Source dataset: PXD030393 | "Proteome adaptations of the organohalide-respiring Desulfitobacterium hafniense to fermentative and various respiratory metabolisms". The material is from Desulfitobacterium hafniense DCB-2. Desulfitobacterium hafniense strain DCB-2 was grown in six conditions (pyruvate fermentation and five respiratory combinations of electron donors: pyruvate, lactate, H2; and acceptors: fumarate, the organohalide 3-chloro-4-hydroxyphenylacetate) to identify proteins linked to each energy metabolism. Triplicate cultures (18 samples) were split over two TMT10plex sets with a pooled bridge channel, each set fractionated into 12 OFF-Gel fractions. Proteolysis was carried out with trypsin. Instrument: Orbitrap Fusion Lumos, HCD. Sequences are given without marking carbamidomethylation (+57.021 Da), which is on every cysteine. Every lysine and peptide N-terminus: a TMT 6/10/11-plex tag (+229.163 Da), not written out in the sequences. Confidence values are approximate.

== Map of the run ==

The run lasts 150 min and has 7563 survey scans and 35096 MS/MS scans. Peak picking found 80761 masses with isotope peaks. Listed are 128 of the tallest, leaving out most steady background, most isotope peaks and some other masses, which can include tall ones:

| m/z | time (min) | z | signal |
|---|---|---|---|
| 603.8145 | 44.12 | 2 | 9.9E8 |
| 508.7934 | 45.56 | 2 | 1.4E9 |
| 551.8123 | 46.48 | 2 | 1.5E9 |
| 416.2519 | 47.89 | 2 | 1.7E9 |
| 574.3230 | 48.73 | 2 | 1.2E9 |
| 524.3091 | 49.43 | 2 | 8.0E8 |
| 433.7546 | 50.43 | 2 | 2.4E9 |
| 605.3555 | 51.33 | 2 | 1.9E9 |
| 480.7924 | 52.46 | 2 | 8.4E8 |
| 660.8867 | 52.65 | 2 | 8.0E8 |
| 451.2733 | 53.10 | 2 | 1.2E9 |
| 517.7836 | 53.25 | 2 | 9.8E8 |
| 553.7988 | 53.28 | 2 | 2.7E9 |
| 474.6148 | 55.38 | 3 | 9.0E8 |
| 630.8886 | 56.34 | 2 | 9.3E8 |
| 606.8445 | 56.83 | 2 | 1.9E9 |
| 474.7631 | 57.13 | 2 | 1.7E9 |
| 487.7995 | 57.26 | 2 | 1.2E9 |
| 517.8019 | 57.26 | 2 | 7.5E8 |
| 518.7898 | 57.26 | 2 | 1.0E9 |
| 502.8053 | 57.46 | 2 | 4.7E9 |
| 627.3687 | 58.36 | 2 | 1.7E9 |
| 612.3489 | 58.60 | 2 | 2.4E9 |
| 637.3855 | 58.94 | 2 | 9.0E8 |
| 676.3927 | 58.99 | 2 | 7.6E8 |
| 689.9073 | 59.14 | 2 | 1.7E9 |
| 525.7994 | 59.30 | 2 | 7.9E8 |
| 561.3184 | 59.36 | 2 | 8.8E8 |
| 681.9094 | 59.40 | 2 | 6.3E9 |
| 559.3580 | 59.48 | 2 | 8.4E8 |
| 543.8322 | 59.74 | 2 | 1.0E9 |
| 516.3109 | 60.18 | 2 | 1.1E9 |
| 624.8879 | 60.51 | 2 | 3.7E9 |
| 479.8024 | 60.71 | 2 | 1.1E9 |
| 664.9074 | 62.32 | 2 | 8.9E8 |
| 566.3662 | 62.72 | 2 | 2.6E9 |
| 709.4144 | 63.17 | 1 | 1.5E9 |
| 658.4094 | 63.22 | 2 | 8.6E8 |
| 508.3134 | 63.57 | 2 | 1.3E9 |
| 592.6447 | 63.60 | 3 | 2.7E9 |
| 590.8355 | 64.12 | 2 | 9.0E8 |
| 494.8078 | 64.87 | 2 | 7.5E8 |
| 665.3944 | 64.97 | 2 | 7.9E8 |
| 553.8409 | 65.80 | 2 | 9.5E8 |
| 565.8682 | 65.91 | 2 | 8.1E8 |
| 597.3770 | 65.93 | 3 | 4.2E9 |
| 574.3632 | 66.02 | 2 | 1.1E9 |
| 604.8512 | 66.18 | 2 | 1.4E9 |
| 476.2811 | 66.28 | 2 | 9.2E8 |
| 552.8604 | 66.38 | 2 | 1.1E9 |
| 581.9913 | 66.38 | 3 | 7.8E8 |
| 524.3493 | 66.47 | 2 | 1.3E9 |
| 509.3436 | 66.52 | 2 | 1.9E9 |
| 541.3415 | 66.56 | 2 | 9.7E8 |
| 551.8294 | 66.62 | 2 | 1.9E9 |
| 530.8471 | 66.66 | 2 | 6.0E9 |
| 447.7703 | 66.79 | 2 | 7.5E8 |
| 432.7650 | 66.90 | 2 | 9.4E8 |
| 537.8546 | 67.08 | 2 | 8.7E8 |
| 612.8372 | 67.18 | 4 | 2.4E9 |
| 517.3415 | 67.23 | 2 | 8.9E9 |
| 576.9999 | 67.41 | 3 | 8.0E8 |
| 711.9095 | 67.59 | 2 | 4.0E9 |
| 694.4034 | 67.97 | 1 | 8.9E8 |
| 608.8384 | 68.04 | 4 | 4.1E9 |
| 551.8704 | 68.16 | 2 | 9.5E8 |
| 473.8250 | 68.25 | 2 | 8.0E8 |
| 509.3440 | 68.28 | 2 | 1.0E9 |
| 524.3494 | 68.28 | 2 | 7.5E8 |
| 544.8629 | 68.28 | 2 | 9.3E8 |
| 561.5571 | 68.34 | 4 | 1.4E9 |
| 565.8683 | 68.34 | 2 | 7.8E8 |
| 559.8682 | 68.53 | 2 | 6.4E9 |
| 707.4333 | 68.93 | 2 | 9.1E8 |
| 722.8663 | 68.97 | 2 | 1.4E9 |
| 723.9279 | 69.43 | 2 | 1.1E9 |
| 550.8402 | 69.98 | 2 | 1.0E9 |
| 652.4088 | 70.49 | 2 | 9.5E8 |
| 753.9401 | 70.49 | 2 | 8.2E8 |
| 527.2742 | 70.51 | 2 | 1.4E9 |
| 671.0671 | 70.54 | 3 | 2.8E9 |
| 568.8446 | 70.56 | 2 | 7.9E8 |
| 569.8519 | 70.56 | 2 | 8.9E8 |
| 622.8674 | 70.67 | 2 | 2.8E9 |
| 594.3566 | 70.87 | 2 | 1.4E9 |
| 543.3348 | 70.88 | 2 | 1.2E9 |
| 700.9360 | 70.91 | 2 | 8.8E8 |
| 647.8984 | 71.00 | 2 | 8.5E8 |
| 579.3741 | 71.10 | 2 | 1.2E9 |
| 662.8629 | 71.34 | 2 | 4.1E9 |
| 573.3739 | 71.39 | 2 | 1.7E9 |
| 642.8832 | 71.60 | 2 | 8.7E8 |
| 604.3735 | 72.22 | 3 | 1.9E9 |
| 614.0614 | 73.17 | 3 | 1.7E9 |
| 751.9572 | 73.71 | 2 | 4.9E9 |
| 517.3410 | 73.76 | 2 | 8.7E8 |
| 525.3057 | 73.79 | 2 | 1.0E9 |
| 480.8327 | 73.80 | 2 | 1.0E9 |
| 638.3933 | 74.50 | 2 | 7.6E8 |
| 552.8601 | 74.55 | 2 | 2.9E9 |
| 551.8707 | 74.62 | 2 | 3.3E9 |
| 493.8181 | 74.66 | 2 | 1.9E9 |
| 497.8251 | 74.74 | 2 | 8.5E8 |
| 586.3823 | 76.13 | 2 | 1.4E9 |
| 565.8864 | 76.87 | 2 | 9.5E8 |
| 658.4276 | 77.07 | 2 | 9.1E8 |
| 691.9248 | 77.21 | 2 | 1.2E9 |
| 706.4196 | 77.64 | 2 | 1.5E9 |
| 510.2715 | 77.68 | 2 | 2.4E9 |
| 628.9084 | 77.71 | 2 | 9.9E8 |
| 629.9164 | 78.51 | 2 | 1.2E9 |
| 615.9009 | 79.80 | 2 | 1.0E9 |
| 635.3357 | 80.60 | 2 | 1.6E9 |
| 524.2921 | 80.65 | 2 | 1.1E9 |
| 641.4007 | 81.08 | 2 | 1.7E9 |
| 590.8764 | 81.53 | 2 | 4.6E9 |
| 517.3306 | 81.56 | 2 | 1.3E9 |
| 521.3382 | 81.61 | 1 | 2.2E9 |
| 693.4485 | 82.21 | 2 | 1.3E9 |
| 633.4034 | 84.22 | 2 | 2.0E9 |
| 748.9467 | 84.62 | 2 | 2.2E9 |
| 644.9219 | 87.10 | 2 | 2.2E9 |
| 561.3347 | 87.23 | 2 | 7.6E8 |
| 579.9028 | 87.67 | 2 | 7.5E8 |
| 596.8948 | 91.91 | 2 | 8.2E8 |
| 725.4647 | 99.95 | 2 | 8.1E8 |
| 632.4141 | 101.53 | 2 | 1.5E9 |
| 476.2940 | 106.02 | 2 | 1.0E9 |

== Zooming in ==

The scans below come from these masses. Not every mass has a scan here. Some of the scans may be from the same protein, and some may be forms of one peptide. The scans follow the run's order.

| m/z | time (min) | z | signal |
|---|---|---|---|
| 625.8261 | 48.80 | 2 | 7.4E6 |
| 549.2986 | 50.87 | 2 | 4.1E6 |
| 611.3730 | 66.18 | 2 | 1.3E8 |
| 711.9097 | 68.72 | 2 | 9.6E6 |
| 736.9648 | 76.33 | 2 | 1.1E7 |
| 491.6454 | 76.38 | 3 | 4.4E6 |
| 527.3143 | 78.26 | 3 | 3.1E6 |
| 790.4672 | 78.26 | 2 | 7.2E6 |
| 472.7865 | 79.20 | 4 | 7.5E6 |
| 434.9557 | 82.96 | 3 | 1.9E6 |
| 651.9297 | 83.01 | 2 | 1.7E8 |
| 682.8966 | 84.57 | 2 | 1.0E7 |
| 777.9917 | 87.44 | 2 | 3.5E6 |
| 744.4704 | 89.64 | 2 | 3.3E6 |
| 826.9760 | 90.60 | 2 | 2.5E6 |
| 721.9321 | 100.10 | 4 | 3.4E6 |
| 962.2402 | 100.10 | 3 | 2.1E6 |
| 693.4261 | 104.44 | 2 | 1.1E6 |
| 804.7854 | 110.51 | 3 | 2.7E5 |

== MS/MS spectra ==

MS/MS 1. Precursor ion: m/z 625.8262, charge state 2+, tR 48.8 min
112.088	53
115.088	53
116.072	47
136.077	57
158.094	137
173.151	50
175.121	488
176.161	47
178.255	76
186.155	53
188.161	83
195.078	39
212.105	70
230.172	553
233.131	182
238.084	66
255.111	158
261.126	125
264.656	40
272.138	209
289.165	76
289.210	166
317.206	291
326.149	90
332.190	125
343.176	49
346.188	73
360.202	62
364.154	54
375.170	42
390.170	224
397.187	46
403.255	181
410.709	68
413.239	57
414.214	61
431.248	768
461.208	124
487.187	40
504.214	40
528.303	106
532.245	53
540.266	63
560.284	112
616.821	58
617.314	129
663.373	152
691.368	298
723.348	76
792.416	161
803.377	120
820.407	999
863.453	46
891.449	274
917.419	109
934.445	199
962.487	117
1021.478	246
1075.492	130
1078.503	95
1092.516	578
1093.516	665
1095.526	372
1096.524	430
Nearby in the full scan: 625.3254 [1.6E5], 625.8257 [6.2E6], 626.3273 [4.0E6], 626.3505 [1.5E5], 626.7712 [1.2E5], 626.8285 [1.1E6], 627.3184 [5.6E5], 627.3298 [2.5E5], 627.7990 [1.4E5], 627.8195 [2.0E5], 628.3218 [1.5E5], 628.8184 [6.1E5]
Match: SNPYEAANR (0.99)
Source protein: RNA polymerase, sigma 28 subunit, FliA/WhiG (Dhaf_4127, B8FTP4)
Fragment matches:
112.088	53	imm R-NH3
115.088	53	none
116.072	47	none
136.077	57	imm Y
158.094	137	y1-NH3
173.151	50	none
175.121	488	y1
176.161	47	none
178.255	76	none
186.155	53	none
188.161	83	none
195.078	39	none
212.105	70	internal-NP
230.172	553	tag ion
233.131	182	internal-PY-CO
238.084	66	none
255.111	158	none
261.126	125	internal-PY
264.656	40	none
272.138	209	y2-NH3
289.165	76	y2
289.210	166	a1
317.206	291	b1
326.149	90	none
332.190	125	none
343.176	49	y3-NH3
346.188	73	none
360.202	62	y3
364.154	54	internal-YEA
375.170	42	internal-NPY
390.170	224	internal-PYE
397.187	46	none
403.255	181	a2
410.709	68	y7 2+
413.239	57	b2-H2O
414.214	61	none
431.248	768	b2
461.208	124	internal-PYEA
487.187	40	none
504.214	40	internal-NPYE
528.303	106	b3
532.245	53	internal-PYEAA
540.266	63	none
560.284	112	y5
616.821	58	precursor-H2O 2+
617.314	129	precursor-NH3 2+
663.373	152	a4
691.368	298	b4
723.348	76	y6
792.416	161	a5
803.377	120	none
820.407	999	b5
863.453	46	a6
891.449	274	b6
917.419	109	y8-NH3
934.445	199	y8
962.487	117	b7
1021.478	246	none
1075.492	130	none
1078.503	95	none
1092.516	578	none
1093.516	665	none
1095.526	372	none
1096.524	430	none

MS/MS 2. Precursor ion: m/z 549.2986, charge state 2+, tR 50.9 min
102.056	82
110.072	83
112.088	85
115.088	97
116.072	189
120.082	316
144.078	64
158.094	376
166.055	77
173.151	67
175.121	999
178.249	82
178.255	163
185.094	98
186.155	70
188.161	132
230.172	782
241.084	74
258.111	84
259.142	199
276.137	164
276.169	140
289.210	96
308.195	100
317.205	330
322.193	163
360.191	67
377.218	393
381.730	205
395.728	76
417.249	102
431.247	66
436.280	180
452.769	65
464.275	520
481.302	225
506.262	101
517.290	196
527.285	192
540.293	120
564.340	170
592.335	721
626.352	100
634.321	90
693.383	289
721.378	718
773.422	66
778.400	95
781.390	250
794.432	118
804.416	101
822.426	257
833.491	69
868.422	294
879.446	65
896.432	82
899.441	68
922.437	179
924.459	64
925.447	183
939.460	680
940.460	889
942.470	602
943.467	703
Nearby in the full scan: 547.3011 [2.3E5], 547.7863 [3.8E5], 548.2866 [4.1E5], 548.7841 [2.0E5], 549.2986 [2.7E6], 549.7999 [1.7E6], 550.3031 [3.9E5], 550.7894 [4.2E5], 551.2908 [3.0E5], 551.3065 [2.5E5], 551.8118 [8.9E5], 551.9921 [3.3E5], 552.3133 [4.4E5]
Match: SFQETTR (0.99)
Source protein: DNA-directed RNA polymerase subunit beta' (rpoC, Q250N9)
Fragment matches:
102.056	82	imm E
110.072	83	none
112.088	85	imm R-NH3
115.088	97	none
116.072	189	none
120.082	316	imm F
144.078	64	none
158.094	376	y1-NH3
166.055	77	none
173.151	67	none
175.121	999	y1
178.249	82	none
178.255	163	none
185.094	98	none
186.155	70	none
188.161	132	none
230.172	782	tag ion
241.084	74	none
258.111	84	internal-QE
259.142	199	y2-NH3
276.137	164	internal-FQ
276.169	140	y2
289.210	96	a1
308.195	100	none
317.205	330	b1
322.193	163	none
360.191	67	y3-NH3
377.218	393	y3
381.730	205	none
395.728	76	none
417.249	102	none
431.247	66	none
436.280	180	a2
452.769	65	none
464.275	520	b2
481.302	225	none
506.262	101	y4
517.290	196	none
527.285	192	none
540.293	120	precursor-H2O 2+
564.340	170	a3
592.335	721	b3
626.352	100	none
634.321	90	y5
693.383	289	a4
721.378	718	b4
773.422	66	none
778.400	95	none
781.390	250	y6
794.432	118	a5
804.416	101	b5-H2O
822.426	257	b5
833.491	69	none
868.422	294	none
879.446	65	none
896.432	82	none
899.441	68	none
922.437	179	none
924.459	64	none
925.447	183	none
939.460	680	none
940.460	889	none
942.470	602	none
943.467	703	none

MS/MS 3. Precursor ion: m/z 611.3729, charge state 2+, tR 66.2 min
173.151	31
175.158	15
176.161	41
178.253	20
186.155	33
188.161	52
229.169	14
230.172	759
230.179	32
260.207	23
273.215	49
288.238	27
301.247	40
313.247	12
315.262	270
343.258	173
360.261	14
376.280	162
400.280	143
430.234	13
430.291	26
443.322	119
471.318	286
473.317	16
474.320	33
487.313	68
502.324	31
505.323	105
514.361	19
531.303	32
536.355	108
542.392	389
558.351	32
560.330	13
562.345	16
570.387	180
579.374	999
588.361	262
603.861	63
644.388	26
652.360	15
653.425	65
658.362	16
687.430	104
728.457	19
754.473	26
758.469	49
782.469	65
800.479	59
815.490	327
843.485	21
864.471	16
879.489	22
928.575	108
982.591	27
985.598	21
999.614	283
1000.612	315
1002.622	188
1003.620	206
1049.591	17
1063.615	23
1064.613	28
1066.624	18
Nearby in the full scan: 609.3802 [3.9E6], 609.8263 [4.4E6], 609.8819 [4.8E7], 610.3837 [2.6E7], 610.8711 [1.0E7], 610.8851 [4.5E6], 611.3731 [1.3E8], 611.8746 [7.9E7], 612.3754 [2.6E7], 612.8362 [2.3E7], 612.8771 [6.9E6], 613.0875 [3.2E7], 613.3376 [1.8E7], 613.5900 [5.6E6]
Match: IGAVM(ox)EK (0.99)
Source protein: Putative signal transduction protein with CBS domains (Dhaf_2578, B8FV96)
Fragment matches:
173.151	31	none
175.158	15	none
176.161	41	none
178.253	20	none
186.155	33	none
188.161	52	none
229.169	14	none
230.172	759	tag ion
230.179	32	none
260.207	23	none
273.215	49	none
288.238	27	none
301.247	40	none
313.247	12	none
315.262	270	a1
343.258	173	b1
360.261	14	none
376.280	162	y1
400.280	143	b2
430.234	13	none
430.291	26	none
443.322	119	a3
471.318	286	b3
473.317	16	none
474.320	33	none
487.313	68	y2-H2O
502.324	31	none
505.323	105	y2
514.361	19	none
531.303	32	none
536.355	108	none
542.392	389	a4
558.351	32	none
560.330	13	none
562.345	16	none
570.387	180	b4
579.374	999	precursor-CH4SO 2+
588.361	262	y3-CH4SO
603.861	63	none
644.388	26	none
652.360	15	y3
653.425	65	b5-CH4SO
658.362	16	none
687.430	104	y4-CH4SO
728.457	19	none
754.473	26	none
758.469	49	y5-CH4SO
782.469	65	b6-CH4SO
800.479	59	none
815.490	327	y6-CH4SO
843.485	21	none
864.471	16	none
879.489	22	y6
928.575	108	none
982.591	27	none
985.598	21	none
999.614	283	none
1000.612	315	none
1002.622	188	none
1003.620	206	none
1049.591	17	none
1063.615	23	none
1064.613	28	none
1066.624	18	none

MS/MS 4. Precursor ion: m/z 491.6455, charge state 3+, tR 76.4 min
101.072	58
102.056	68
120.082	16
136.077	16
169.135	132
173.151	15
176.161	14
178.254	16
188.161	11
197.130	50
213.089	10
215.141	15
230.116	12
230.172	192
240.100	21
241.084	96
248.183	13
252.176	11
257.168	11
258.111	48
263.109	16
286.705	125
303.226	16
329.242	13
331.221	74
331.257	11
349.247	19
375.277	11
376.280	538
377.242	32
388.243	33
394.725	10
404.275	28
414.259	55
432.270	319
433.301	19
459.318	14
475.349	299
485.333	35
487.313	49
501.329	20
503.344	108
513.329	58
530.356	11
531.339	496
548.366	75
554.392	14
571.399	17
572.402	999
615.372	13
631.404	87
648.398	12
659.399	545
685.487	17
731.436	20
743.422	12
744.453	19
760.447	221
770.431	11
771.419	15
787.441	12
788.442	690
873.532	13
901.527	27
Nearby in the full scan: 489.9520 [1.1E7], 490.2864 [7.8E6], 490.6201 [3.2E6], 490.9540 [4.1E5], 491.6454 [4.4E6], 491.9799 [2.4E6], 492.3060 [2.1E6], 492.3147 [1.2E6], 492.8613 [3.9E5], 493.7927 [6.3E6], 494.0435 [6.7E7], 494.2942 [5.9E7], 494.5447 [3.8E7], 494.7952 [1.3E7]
Match: TTVQEIPVK (0.99)
Source protein: Efflux transporter, RND family, MFP subunit (Dhaf_1550, B8FP75)
Fragment matches:
101.072	58	imm Q
102.056	68	imm E
120.082	16	none
136.077	16	none
169.135	132	internal-PV-CO
173.151	15	none
176.161	14	none
178.254	16	none
188.161	11	none
197.130	50	internal-PV
213.089	10	none
215.141	15	none
230.116	12	internal-QE-CO
230.172	192	tag ion
240.100	21	internal-QE-H2O
241.084	96	none
248.183	13	none
252.176	11	none
257.168	11	none
258.111	48	internal-QE
263.109	16	none
286.705	125	y3 2+
303.226	16	a1
329.242	13	none
331.221	74	b1
331.257	11	none
349.247	19	none
375.277	11	none
376.280	538	y1
377.242	32	none
388.243	33	none
394.725	10	none
404.275	28	a2
414.259	55	b2-H2O
432.270	319	b2
433.301	19	none
459.318	14	none
475.349	299	y2
485.333	35	none
487.313	49	none
501.329	20	none
503.344	108	a3
513.329	58	b3-H2O
530.356	11	none
531.339	496	b3
548.366	75	none
554.392	14	y3-H2O
571.399	17	none
572.402	999	y3
615.372	13	none
631.404	87	a4
648.398	12	none
659.399	545	b4
685.487	17	y4
731.436	20	none
743.422	12	none
744.453	19	none
760.447	221	a5
770.431	11	b5-H2O
771.419	15	b5-NH3
787.441	12	none
788.442	690	b5
873.532	13	a6
901.527	27	b6

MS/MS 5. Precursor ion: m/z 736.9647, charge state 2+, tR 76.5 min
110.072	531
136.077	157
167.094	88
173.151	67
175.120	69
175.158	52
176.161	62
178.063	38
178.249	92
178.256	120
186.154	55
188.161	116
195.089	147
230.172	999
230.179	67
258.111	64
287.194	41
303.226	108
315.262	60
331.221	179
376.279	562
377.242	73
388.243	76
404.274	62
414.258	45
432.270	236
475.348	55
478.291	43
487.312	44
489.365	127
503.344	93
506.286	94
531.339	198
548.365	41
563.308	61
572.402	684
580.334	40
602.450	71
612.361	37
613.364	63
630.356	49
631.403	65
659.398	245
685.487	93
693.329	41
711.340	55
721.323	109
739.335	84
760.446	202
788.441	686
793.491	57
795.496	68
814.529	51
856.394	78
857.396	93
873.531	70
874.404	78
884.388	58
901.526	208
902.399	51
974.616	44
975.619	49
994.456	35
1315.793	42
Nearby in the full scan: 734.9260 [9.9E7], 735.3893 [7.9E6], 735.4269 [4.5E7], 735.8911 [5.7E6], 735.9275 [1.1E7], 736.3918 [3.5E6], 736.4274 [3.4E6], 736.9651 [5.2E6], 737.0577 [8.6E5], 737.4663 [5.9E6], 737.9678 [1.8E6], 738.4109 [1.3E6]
The same neutral mass as scan 4, in a different charge state and at about the same time. Shared peaks include that scan's b3, b4, b5, b6, y1, y2, y3 and y4.
Match: TTVQEIPVK (0.99)
Source protein: Efflux transporter, RND family, MFP subunit (Dhaf_1550, B8FP75)
Fragment matches:
110.072	531	none
136.077	157	none
167.094	88	none
173.151	67	none
175.120	69	none
175.158	52	none
176.161	62	none
178.063	38	none
178.249	92	none
178.256	120	none
186.154	55	none
188.161	116	none
195.089	147	none
230.172	999	tag ion
230.179	67	none
258.111	64	internal-QE
287.194	41	none
303.226	108	a1
315.262	60	none
331.221	179	b1
376.279	562	y1
377.242	73	none
388.243	76	none
404.274	62	a2
414.258	45	b2-H2O
432.270	236	b2
475.348	55	y2
478.291	43	none
487.312	44	none
489.365	127	none
503.344	93	a3
506.286	94	none
531.339	198	b3
548.365	41	none
563.308	61	none
572.402	684	y3
580.334	40	none
602.450	71	none
612.361	37	none
613.364	63	none
630.356	49	none
631.403	65	a4
659.398	245	b4
685.487	93	y4
693.329	41	none
711.340	55	none
721.323	109	none
739.335	84	none
760.446	202	a5
788.441	686	b5
793.491	57	none
795.496	68	none
814.529	51	y5
856.394	78	none
857.396	93	none
873.531	70	a6
874.404	78	none
884.388	58	none
901.526	208	b6
902.399	51	none
974.616	44	none
975.619	49	none
994.456	35	none
1315.793	42	none

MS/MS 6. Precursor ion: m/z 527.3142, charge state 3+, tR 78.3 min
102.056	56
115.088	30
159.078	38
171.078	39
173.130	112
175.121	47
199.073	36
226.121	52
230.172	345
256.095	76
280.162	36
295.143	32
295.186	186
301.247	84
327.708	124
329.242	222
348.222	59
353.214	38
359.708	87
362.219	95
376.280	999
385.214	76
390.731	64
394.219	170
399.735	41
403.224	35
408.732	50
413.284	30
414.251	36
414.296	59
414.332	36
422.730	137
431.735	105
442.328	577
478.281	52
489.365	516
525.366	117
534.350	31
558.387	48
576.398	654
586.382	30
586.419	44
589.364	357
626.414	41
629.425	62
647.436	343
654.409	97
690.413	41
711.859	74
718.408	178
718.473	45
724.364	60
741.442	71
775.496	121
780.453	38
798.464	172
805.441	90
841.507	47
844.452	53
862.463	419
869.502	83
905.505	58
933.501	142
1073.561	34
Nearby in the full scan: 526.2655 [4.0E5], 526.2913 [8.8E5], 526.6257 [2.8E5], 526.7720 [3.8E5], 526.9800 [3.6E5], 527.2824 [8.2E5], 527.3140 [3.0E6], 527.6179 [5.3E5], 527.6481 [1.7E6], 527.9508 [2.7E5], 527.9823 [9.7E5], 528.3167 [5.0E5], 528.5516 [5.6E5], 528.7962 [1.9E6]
Match: VLM(ox)ESGAASLK (0.99)
Source protein: Efflux transporter, RND family, MFP subunit (Dhaf_1550, B8FP75)
Fragment matches:
102.056	56	imm E
115.088	30	none
159.078	38	internal-AS
171.078	39	none
173.130	112	none
175.121	47	none
199.073	36	none
226.121	52	none
230.172	345	tag ion
256.095	76	none
280.162	36	none
295.143	32	none
295.186	186	none
301.247	84	a1
327.708	124	none
329.242	222	b1
348.222	59	none
353.214	38	none
359.708	87	none
362.219	95	none
376.280	999	y1
385.214	76	none
390.731	64	none
394.219	170	none
399.735	41	none
403.224	35	none
408.732	50	none
413.284	30	none
414.251	36	none
414.296	59	none
414.332	36	a2
422.730	137	none
431.735	105	none
442.328	577	b2
478.281	52	none
489.365	516	y2
525.366	117	b3-CH4SO
534.350	31	none
558.387	48	y3-H2O
576.398	654	y3
586.382	30	none
586.419	44	none
589.364	357	b3
626.414	41	none
629.425	62	y4-H2O
647.436	343	y4
654.409	97	b4-CH4SO
690.413	41	a4
711.859	74	none
718.408	178	b4
718.473	45	y5
724.364	60	none
741.442	71	b5-CH4SO
775.496	121	y6
780.453	38	none
798.464	172	b6-CH4SO
805.441	90	b5
841.507	47	none
844.452	53	b6-H2O
862.463	419	b6
869.502	83	b7-CH4SO
905.505	58	a7
933.501	142	b7
1073.561	34	b9-H2O

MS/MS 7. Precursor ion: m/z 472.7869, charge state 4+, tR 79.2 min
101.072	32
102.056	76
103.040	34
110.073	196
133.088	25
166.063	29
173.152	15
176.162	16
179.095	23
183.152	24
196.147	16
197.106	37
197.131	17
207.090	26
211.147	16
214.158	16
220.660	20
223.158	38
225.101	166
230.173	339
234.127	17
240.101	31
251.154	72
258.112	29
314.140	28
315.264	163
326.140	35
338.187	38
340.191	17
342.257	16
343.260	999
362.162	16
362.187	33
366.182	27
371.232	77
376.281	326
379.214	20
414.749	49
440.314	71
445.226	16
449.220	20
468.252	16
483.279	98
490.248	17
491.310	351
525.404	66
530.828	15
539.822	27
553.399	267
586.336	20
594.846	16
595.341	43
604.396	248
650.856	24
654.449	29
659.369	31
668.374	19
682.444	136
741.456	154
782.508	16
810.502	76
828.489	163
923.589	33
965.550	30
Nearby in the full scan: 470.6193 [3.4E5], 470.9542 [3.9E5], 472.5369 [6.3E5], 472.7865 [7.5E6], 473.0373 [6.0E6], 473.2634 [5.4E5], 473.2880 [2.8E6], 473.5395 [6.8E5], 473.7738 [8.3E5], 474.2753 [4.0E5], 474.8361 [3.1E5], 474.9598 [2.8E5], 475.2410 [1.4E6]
Match: IPLEQIHSHLDK (0.99)
Source protein: DNA-directed DNA polymerase (Dhaf_0050, B8FY14)
Fragment matches:
101.072	32	imm Q
102.056	76	imm E
103.040	34	none
110.073	196	imm H
133.088	25	none
166.063	29	none
173.152	15	none
176.162	16	none
179.095	23	none
183.152	24	internal-PL-CO
196.147	16	none
197.106	37	internal-HS-CO
197.131	17	none
207.090	26	internal-HS-H2O
211.147	16	internal-PL
214.158	16	none
220.660	20	none
223.158	38	internal-IH-CO
225.101	166	internal-HS
230.173	339	tag ion
234.127	17	none
240.101	31	internal-EQ-H2O
251.154	72	internal-IH
258.112	29	internal-EQ
314.140	28	none
315.264	163	a1
326.140	35	none
338.187	38	internal-IHS
340.191	17	internal-PLE
342.257	16	none
343.260	999	b1
362.162	16	internal-HSH
362.187	33	none
366.182	27	internal-HLD
371.232	77	y4 2+
376.281	326	y1
379.214	20	internal-QIH
414.749	49	y5 2+
440.314	71	b2
445.226	16	none
449.220	20	none
468.252	16	internal-PLEQ
483.279	98	y6 2+
490.248	17	none
491.310	351	y2
525.404	66	a3
530.828	15	b7 2+
539.822	27	y7 2+
553.399	267	b3
586.336	20	none
594.846	16	y8-H2O 2+
595.341	43	y8-NH3 2+
604.396	248	y3
650.856	24	none
654.449	29	a4
659.369	31	y9-H2O 2+
668.374	19	y9 2+
682.444	136	b4
741.456	154	y4
782.508	16	a5
810.502	76	b5
828.489	163	y5
923.589	33	b6
965.550	30	y6

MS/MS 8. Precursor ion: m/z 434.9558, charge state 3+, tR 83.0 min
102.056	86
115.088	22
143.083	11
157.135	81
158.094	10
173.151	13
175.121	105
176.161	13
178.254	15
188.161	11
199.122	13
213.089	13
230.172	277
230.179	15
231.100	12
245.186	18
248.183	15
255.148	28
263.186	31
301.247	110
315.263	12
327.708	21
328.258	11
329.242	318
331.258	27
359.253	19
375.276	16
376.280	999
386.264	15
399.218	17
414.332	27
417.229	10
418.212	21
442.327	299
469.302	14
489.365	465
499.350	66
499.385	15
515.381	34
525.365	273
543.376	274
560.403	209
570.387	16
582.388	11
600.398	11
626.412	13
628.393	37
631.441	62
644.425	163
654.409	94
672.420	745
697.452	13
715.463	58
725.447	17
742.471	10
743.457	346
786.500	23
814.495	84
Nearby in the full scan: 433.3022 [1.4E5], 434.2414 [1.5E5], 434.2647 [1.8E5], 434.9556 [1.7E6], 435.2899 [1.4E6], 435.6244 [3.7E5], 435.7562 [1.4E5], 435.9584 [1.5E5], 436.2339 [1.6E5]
Match: VLTEAAIK (0.99)
Source protein: DNA-directed RNA polymerase subunit beta' (rpoC, Q250N9)
Fragment matches:
102.056	86	imm E
115.088	22	internal-AA-CO
143.083	11	internal-AA
157.135	81	none
158.094	10	none
173.151	13	none
175.121	105	none
176.161	13	none
178.254	15	none
188.161	11	none
199.122	13	none
213.089	13	internal-TE-H2O
230.172	277	tag ion
230.179	15	none
231.100	12	internal-TE
245.186	18	y2 2+
248.183	15	none
255.148	28	none
263.186	31	none
301.247	110	a1
315.263	12	none
327.708	21	none
328.258	11	none
329.242	318	b1
331.258	27	none
359.253	19	y1-NH3
375.276	16	none
376.280	999	y1
386.264	15	none
399.218	17	none
414.332	27	a2
417.229	10	none
418.212	21	none
442.327	299	b2
469.302	14	none
489.365	465	y2
499.350	66	none
499.385	15	none
515.381	34	a3
525.365	273	b3-H2O
543.376	274	b3
560.403	209	y3
570.387	16	none
582.388	11	none
600.398	11	none
626.412	13	none
628.393	37	none
631.441	62	y4
644.425	163	a4
654.409	94	b4-H2O
672.420	745	b4
697.452	13	none
715.463	58	a5
725.447	17	b5-H2O
742.471	10	y5-H2O
743.457	346	b5
786.500	23	a6
814.495	84	b6

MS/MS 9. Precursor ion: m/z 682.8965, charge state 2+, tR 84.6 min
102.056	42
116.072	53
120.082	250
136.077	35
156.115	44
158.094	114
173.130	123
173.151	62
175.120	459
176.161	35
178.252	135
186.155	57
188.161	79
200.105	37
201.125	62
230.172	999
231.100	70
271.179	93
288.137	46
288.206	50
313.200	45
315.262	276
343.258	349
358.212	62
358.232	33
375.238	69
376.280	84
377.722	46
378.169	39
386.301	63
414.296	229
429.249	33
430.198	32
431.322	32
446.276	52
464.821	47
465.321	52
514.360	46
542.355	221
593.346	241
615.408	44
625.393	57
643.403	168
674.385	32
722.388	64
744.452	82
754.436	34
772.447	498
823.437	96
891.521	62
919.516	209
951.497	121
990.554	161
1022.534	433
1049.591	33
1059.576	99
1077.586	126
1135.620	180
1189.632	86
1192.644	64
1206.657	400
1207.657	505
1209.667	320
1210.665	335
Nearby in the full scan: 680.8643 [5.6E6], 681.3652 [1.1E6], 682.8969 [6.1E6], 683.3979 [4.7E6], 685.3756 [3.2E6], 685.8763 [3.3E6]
Match: LAQTEFASLR (0.99)
Source protein: Signal transduction histidine kinase regulating citrate/malate metabolism (Dhaf_2424, B8FU38)
Fragment matches:
102.056	42	imm E
116.072	53	none
120.082	250	imm F
136.077	35	none
156.115	44	none
158.094	114	y1-NH3
173.130	123	internal-SL-CO
173.151	62	none
175.120	459	y1
176.161	35	none
178.252	135	none
186.155	57	none
188.161	79	none
200.105	37	internal-AQ
201.125	62	internal-SL
230.172	999	tag ion
231.100	70	internal-TE
271.179	93	y2-NH3
288.137	46	none
288.206	50	y2
313.200	45	none
315.262	276	a1
343.258	349	b1
358.212	62	y3-NH3
358.232	33	none
375.238	69	y3
376.280	84	none
377.722	46	none
378.169	39	internal-TEF
386.301	63	a2
414.296	229	b2
429.249	33	y4-NH3
430.198	32	internal-AQTE
431.322	32	none
446.276	52	y4
464.821	47	none
465.321	52	none
514.360	46	a3
542.355	221	b3
593.346	241	y5
615.408	44	a4
625.393	57	b4-H2O
643.403	168	b4
674.385	32	precursor-NH3 2+
722.388	64	y6
744.452	82	a5
754.436	34	b5-H2O
772.447	498	b5
823.437	96	y7
891.521	62	a6
919.516	209	b6
951.497	121	y8
990.554	161	b7
1022.534	433	y9
1049.591	33	a8
1059.576	99	b8-H2O
1077.586	126	b8
1135.620	180	none
1189.632	86	none
1192.644	64	none
1206.657	400	none
1207.657	505	none
1209.667	320	none
1210.665	335	none

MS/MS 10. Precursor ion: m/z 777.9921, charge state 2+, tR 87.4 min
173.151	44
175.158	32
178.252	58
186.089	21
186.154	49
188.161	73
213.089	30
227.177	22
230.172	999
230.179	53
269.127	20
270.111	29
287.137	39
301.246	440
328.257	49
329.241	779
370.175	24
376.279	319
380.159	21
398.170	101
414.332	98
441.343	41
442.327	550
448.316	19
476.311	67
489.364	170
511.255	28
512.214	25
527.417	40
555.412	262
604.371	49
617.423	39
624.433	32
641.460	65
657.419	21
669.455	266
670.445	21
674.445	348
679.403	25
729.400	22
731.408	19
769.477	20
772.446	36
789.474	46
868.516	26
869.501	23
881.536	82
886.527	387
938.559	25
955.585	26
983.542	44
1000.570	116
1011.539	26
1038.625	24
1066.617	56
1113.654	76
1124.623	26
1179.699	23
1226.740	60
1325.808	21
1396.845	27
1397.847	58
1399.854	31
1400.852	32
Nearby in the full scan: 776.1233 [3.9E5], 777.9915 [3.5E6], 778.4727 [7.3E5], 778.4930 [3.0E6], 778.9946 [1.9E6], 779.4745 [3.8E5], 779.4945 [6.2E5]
Match: VILNPDGQIK (0.99)
Source protein: Efflux transporter, RND family, MFP subunit (Dhaf_1550, B8FP75)
Fragment matches:
173.151	44	none
175.158	32	none
178.252	58	none
186.089	21	internal-GQ
186.154	49	none
188.161	73	none
213.089	30	internal-PD
227.177	22	internal-IL
230.172	999	tag ion
230.179	53	none
269.127	20	none
270.111	29	internal-PDG
287.137	39	none
301.246	440	a1
328.257	49	none
329.241	779	b1
370.175	24	none
376.279	319	y1
380.159	21	none
398.170	101	internal-PDGQ
414.332	98	a2
441.343	41	none
442.327	550	b2
448.316	19	none
476.311	67	none
489.364	170	y2
511.255	28	internal-PDGQI
512.214	25	none
527.417	40	a3
555.412	262	b3
604.371	49	none
617.423	39	y3
624.433	32	none
641.460	65	a4
657.419	21	y4-NH3
669.455	266	b4
670.445	21	none
674.445	348	y4
679.403	25	none
729.400	22	none
731.408	19	none
769.477	20	precursor-NH3 2+
772.446	36	y5-NH3
789.474	46	y5
868.516	26	y6-H2O
869.501	23	y6-NH3
881.536	82	b6
886.527	387	y6
938.559	25	b7
955.585	26	none
983.542	44	y7-NH3
1000.570	116	y7
1011.539	26	none
1038.625	24	a8
1066.617	56	b8
1113.654	76	y8
1124.623	26	none
1179.699	23	b9
1226.740	60	y9
1325.808	21	none
1396.845	27	none
1397.847	58	none
1399.854	31	none
1400.852	32	none

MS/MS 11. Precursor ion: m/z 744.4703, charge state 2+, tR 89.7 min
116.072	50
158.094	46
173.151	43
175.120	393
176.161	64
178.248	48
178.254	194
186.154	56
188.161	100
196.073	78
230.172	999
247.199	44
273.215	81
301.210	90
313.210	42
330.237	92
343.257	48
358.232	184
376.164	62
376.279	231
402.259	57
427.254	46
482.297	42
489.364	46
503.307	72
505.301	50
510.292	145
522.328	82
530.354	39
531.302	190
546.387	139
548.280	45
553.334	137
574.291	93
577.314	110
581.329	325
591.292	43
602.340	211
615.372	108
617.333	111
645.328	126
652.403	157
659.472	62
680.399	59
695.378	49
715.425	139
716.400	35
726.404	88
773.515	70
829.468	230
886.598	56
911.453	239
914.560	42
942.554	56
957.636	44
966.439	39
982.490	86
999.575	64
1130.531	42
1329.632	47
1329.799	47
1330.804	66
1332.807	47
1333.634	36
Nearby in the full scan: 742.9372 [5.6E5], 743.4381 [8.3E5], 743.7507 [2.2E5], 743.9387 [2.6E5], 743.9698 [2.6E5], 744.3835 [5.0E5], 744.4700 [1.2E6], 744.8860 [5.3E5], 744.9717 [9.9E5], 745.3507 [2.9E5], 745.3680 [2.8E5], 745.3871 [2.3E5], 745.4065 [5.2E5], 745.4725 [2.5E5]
Match: ATEALNIGLK (0.99)
Source protein: cysteine desulfurase (Dhaf_1038, B8FZM4)
Fragment matches:
116.072	50	none
158.094	46	none
173.151	43	none
175.120	393	none
176.161	64	none
178.248	48	none
178.254	194	none
186.154	56	none
188.161	100	none
196.073	78	none
230.172	999	tag ion
247.199	44	none
273.215	81	a1
301.210	90	b1
313.210	42	none
330.237	92	none
343.257	48	none
358.232	184	none
376.164	62	none
376.279	231	y1
402.259	57	b2
427.254	46	none
482.297	42	none
489.364	46	y2
503.307	72	a3
505.301	50	none
510.292	145	none
522.328	82	none
530.354	39	none
531.302	190	b3
546.387	139	y3
548.280	45	none
553.334	137	none
574.291	93	none
577.314	110	none
581.329	325	none
591.292	43	none
602.340	211	b4
615.372	108	none
617.333	111	none
645.328	126	none
652.403	157	none
659.472	62	y4
680.399	59	none
695.378	49	none
715.425	139	b5
716.400	35	none
726.404	88	none
773.515	70	y5
829.468	230	b6
886.598	56	y6
911.453	239	none
914.560	42	a7
942.554	56	b7
957.636	44	y7
966.439	39	none
982.490	86	none
999.575	64	b8
1130.531	42	none
1329.632	47	none
1329.799	47	none
1330.804	66	none
1332.807	47	none
1333.634	36	none

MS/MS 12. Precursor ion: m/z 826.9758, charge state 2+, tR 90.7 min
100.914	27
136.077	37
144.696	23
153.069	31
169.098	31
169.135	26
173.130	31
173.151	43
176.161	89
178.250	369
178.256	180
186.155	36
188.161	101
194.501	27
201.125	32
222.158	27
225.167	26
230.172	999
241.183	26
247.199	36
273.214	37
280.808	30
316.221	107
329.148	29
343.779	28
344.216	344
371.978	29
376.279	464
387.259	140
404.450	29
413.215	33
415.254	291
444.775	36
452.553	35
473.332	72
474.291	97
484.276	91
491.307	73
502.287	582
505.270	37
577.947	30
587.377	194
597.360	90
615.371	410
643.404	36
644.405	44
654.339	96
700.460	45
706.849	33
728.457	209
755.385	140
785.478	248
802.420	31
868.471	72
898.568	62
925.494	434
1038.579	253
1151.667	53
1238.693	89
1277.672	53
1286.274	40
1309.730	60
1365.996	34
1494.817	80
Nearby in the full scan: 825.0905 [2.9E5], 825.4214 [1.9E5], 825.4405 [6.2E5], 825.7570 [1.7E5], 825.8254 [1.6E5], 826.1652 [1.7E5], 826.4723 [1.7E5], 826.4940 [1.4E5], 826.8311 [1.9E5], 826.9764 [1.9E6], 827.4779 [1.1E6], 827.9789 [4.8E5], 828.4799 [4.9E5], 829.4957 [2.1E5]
Match: QGSILM(diox)TVDAK (0.25) / QGSIM(diox)LTVDAK (0.05) / something else (0.70)
The order of two neighbouring residues is in doubt.
Fragment matches, assuming the first:
100.914	27	none
136.077	37	none
144.696	23	none
153.069	31	none
169.098	31	none
169.135	26	none
173.130	31	internal-SI-CO
173.151	43	none
176.161	89	none
178.250	369	none
178.256	180	none
186.155	36	none
188.161	101	none
194.501	27	none
201.125	32	internal-SI
222.158	27	none
225.167	26	none
230.172	999	tag ion
241.183	26	none
247.199	36	none
273.214	37	none
280.808	30	none
316.221	107	none
329.148	29	none
343.779	28	none
344.216	344	none
371.978	29	none
376.279	464	y1
387.259	140	a2
404.450	29	none
413.215	33	none
415.254	291	b2
444.775	36	none
452.553	35	none
473.332	72	none
474.291	97	a3
484.276	91	b3-H2O
491.307	73	none
502.287	582	b3
505.270	37	none
577.947	30	none
587.377	194	a4
597.360	90	b4-H2O
615.371	410	b4
643.404	36	y4-H2O
644.405	44	none
654.339	96	none
700.460	45	a5
706.849	33	none
728.457	209	b5
755.385	140	none
785.478	248	none
802.420	31	none
868.471	72	none
898.568	62	none
925.494	434	y6
1038.579	253	y7
1151.667	53	y8
1238.693	89	y9
1277.672	53	b10
1286.274	40	none
1309.730	60	none
1365.996	34	none
1494.817	80	none

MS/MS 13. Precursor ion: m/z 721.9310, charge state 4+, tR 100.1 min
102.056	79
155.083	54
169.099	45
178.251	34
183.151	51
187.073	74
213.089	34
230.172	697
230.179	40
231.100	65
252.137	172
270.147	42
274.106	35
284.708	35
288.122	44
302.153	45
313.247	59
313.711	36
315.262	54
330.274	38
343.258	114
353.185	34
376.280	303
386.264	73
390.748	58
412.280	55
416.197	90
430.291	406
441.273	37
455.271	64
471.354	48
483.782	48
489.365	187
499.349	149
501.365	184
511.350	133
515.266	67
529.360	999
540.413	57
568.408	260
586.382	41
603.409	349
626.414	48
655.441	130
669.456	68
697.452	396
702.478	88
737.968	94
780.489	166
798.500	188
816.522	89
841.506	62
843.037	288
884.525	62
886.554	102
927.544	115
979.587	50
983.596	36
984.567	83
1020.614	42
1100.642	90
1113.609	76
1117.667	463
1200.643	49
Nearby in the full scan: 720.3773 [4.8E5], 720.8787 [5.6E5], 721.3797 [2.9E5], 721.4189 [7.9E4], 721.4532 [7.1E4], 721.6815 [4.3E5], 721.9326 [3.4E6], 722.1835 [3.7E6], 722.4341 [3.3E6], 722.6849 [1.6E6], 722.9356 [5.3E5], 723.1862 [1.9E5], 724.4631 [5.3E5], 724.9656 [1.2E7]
Match: ISVPATEGESPLKPGFNVNLK (0.99)
Source protein: Efflux transporter, RND family, MFP subunit (Dhaf_1550, B8FP75)
Fragment matches:
102.056	79	imm E
155.083	54	internal-PG
169.099	45	internal-PA
178.251	34	none
183.151	51	none
187.073	74	internal-EG
213.089	34	internal-TE-H2O
230.172	697	tag ion
230.179	40	none
231.100	65	internal-TE
252.137	172	internal-PAT-H2O
270.147	42	internal-PAT
274.106	35	internal-GES
284.708	35	none
288.122	44	internal-TEG
302.153	45	internal-PGF
313.247	59	none
313.711	36	none
315.262	54	a1
330.274	38	none
343.258	114	b1
353.185	34	none
376.280	303	y1
386.264	73	none
390.748	58	none
412.280	55	b2-H2O
416.197	90	internal-PGFN
430.291	406	b2
441.273	37	none
455.271	64	none
471.354	48	y2-H2O
483.782	48	none
489.365	187	y2
499.349	149	none
501.365	184	a3
511.350	133	b3-H2O
515.266	67	internal-PGFNV
529.360	999	b3
540.413	57	none
568.408	260	internal-PLK
586.382	41	y3-NH3
603.409	349	y3
626.414	48	b4
655.441	130	internal-SPLK
669.456	68	a5
697.452	396	b5
702.478	88	y4
737.968	94	y9 2+
780.489	166	b6-H2O
798.500	188	b6
816.522	89	y5
841.506	62	none
843.037	288	y11 2+
884.525	62	b13 2+
886.554	102	y12 2+
927.544	115	b7
979.587	50	y14 2+
983.596	36	none
984.567	83	b8
1020.614	42	y7
1100.642	90	y8-NH3
1113.609	76	b9
1117.667	463	y8
1200.643	49	b10

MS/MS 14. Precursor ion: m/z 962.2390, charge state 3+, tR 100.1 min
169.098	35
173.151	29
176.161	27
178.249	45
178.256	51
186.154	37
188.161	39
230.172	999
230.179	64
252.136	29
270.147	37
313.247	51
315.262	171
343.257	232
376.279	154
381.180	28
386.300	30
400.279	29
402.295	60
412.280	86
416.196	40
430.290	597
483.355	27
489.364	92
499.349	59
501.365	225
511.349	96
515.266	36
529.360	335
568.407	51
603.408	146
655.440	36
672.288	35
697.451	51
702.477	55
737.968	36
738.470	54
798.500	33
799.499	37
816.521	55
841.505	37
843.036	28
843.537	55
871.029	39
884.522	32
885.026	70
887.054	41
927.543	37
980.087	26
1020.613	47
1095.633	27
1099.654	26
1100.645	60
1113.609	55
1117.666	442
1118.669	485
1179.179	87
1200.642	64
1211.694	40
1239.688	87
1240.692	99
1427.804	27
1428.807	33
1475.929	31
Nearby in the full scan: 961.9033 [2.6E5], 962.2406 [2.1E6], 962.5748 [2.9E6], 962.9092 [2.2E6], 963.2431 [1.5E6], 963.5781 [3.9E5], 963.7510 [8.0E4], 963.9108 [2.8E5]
Same neutral mass as scan 13, in a different charge state and at about the same time. Recurring here: scan 13's y2, y3, y4, y5, y7, y8, y9 2+ and y11 2+.
Match: ISVPATEGESPLKPGFNVNLK (0.99)
Source protein: Efflux transporter, RND family, MFP subunit (Dhaf_1550, B8FP75)
Fragment matches:
169.098	35	internal-PA
173.151	29	none
176.161	27	none
178.249	45	none
178.256	51	none
186.154	37	none
188.161	39	none
230.172	999	tag ion
230.179	64	none
252.136	29	internal-PAT-H2O
270.147	37	internal-PAT
313.247	51	none
315.262	171	a1
343.257	232	b1
376.279	154	y1
381.180	28	none
386.300	30	none
400.279	29	none
402.295	60	a2
412.280	86	b2-H2O
416.196	40	internal-PGFN
430.290	597	b2
483.355	27	none
489.364	92	y2
499.349	59	none
501.365	225	a3
511.349	96	b3-H2O
515.266	36	internal-PGFNV
529.360	335	b3
568.407	51	internal-PLK
603.408	146	y3
655.440	36	internal-SPLK
672.288	35	none
697.451	51	b5
702.477	55	y4
737.968	36	y9 2+
738.470	54	y9 2+ isotope
798.500	33	b6
799.499	37	y5-NH3
816.521	55	y5
841.505	37	none
843.036	28	y11 2+
843.537	55	y11 2+ isotope
871.029	39	none
884.522	32	b13 2+
885.026	70	none
887.054	41	none
927.543	37	b7
980.087	26	none
1020.613	47	y7
1095.633	27	none
1099.654	26	none
1100.645	60	y8-NH3
1113.609	55	b9
1117.666	442	y8
1118.669	485	y8 isotope
1179.179	87	none
1200.642	64	b10
1211.694	40	none
1239.688	87	none
1240.692	99	none
1427.804	27	none
1428.807	33	none
1475.929	31	none

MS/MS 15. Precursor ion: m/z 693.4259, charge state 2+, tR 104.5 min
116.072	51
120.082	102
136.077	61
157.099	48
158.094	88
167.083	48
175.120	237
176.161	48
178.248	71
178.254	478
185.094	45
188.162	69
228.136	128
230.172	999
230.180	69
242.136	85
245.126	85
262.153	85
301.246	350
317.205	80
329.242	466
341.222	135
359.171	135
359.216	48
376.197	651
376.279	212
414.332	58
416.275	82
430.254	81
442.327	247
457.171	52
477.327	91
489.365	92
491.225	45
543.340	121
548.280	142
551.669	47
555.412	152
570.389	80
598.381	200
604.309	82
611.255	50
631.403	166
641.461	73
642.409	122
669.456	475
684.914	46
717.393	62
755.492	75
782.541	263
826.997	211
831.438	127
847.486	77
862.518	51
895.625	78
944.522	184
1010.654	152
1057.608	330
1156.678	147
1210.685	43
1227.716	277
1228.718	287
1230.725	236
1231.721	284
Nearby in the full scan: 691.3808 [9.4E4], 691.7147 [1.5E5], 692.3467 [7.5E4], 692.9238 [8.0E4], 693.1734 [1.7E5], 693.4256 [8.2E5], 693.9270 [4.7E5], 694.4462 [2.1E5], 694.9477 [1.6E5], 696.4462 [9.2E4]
Match: VILNIIDNSR (0.99)
Source protein: histidine kinase (Dhaf_2920, B8FYM0)
Fragment matches:
116.072	51	none
120.082	102	none
136.077	61	none
157.099	48	none
158.094	88	y1-NH3
167.083	48	none
175.120	237	y1
176.161	48	none
178.248	71	none
178.254	478	none
185.094	45	none
188.162	69	none
228.136	128	internal-LN
230.172	999	tag ion
230.180	69	none
242.136	85	none
245.126	85	y2-NH3
262.153	85	y2
301.246	350	a1
317.205	80	none
329.242	466	b1
341.222	135	internal-ILN
359.171	135	y3-NH3
359.216	48	none
376.197	651	y3
376.279	212	none
414.332	58	a2
416.275	82	none
430.254	81	none
442.327	247	b2
457.171	52	none
477.327	91	none
489.365	92	none
491.225	45	y4
543.340	121	none
548.280	142	none
551.669	47	none
555.412	152	b3
570.389	80	none
598.381	200	none
604.309	82	y5
611.255	50	none
631.403	166	none
641.461	73	a4
642.409	122	none
669.456	475	b4
684.914	46	precursor-NH3 2+
717.393	62	y6
755.492	75	none
782.541	263	b5
826.997	211	none
831.438	127	y7
847.486	77	none
862.518	51	none
895.625	78	b6
944.522	184	y8
1010.654	152	b7
1057.608	330	y9
1156.678	147	none
1210.685	43	none
1227.716	277	none
1228.718	287	none
1230.725	236	none
1231.721	284	none

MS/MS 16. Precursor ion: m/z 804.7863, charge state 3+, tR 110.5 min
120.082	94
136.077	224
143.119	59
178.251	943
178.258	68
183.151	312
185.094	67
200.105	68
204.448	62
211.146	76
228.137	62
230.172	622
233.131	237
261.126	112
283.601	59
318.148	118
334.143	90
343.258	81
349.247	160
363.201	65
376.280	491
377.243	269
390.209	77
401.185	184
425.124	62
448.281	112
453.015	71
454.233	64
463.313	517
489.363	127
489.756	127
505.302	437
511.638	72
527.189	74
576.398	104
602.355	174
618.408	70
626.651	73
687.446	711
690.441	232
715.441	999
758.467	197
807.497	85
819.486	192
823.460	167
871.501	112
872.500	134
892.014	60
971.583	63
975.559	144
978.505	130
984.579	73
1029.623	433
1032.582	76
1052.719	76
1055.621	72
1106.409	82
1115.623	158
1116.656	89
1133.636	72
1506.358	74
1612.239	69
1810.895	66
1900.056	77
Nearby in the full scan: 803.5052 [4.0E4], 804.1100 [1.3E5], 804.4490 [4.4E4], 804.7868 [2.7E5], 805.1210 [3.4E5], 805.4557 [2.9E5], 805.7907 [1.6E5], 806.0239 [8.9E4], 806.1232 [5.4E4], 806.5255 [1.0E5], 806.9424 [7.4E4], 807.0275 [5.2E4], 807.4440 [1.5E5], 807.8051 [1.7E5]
Match: FAGPIPYGTYSPIENLSK (0.99)
Source protein: Nitrous-oxide reductase (Dhaf_0209, B8FZJ4)
Fragment matches:
120.082	94	imm F
136.077	224	imm Y
143.119	59	none
178.251	943	none
178.258	68	none
183.151	312	internal-PI-CO
185.094	67	internal-SP
200.105	68	none
204.448	62	none
211.146	76	internal-PI
228.137	62	internal-NL
230.172	622	tag ion
233.131	237	internal-PY-CO
261.126	112	internal-PY
283.601	59	none
318.148	118	internal-PYG
334.143	90	none
343.258	81	none
349.247	160	a1
363.201	65	none
376.280	491	y1
377.243	269	b1
390.209	77	none
401.185	184	none
425.124	62	none
448.281	112	b2
453.015	71	none
454.233	64	internal-PIEN
463.313	517	y2
489.363	127	none
489.756	127	none
505.302	437	b3
511.638	72	none
527.189	74	none
576.398	104	y3
602.355	174	b4
618.408	70	none
626.651	73	none
687.446	711	a5
690.441	232	y4
715.441	999	b5
758.467	197	none
807.497	85	none
819.486	192	y5
823.460	167	none
871.501	112	none
872.500	134	none
892.014	60	none
971.583	63	none
975.559	144	b7
978.505	130	none
984.579	73	none
1029.623	433	y7
1032.582	76	b8
1052.719	76	none
1055.621	72	none
1106.409	82	none
1115.623	158	b9-H2O
1116.656	89	y8
1133.636	72	b9
1506.358	74	none
1612.239	69	none
1810.895	66	none
1900.056	77	none

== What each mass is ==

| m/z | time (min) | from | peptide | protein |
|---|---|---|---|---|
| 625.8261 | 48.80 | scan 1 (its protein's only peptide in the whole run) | SNPYEAANR | RNA polymerase, sigma 28 subunit, FliA/WhiG (B8FTP4) (rests on one peptide) |
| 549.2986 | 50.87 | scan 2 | SFQETTR | rpoC |
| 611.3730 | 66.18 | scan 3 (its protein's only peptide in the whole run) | IGAVM(ox)EK | Putative signal transduction protein with CBS domains (B8FV96) (rests on one peptide) |
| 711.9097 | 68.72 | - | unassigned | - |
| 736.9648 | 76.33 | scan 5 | TTVQEIPVK | Efflux transporter, RND family, MFP subunit (B8FP75) |
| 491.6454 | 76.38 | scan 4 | TTVQEIPVK | Efflux transporter, RND family, MFP subunit (B8FP75) |
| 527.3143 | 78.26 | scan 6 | VLM(ox)ESGAASLK | Efflux transporter, RND family, MFP subunit (B8FP75) |
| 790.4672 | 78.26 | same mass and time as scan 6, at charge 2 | VLM(ox)ESGAASLK | Efflux transporter, RND family, MFP subunit (B8FP75) |
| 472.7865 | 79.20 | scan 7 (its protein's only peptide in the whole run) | IPLEQIHSHLDK | DNA-directed DNA polymerase (B8FY14) (rests on one peptide) |
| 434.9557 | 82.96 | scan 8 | VLTEAAIK | rpoC |
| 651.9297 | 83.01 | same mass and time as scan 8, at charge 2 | VLTEAAIK | rpoC |
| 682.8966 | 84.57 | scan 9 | LAQTEFASLR | Signal transduction histidine kinase regulating citrate/malate metabolism (B8FU38) |
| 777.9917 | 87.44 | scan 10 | VILNPDGQIK | Efflux transporter, RND family, MFP subunit (B8FP75) |
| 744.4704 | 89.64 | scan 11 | ATEALNIGLK | cysteine desulfurase (B8FZM4) |
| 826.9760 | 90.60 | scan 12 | QGSILM(diox)TVDAK (only a guess) | - |
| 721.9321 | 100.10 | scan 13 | ISVPATEGESPLKPGFNVNLK | Efflux transporter, RND family, MFP subunit (B8FP75) |
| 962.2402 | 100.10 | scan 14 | ISVPATEGESPLKPGFNVNLK | Efflux transporter, RND family, MFP subunit (B8FP75) |
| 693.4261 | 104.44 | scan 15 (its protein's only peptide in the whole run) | VILNIIDNSR | histidine kinase (B8FYM0) (rests on one peptide) |
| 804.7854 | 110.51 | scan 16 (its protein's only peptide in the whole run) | FAGPIPYGTYSPIENLSK | Nitrous-oxide reductase (B8FZJ4) (rests on one peptide) |

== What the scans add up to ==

- Scans 2 and 8: 2 peptides of DNA-directed RNA polymerase subunit beta' (rpoC, Q250N9). These scans cover residues 1098-1112 of its 1161 residues.
- Scans 4, 5, 6, 10, 13 and 14: 4 peptides of Efflux transporter, RND family, MFP subunit (Dhaf_1550, B8FP75). These scans cover residues 85-93, 156-166, 310-330 and 392-401 of its 413 residues.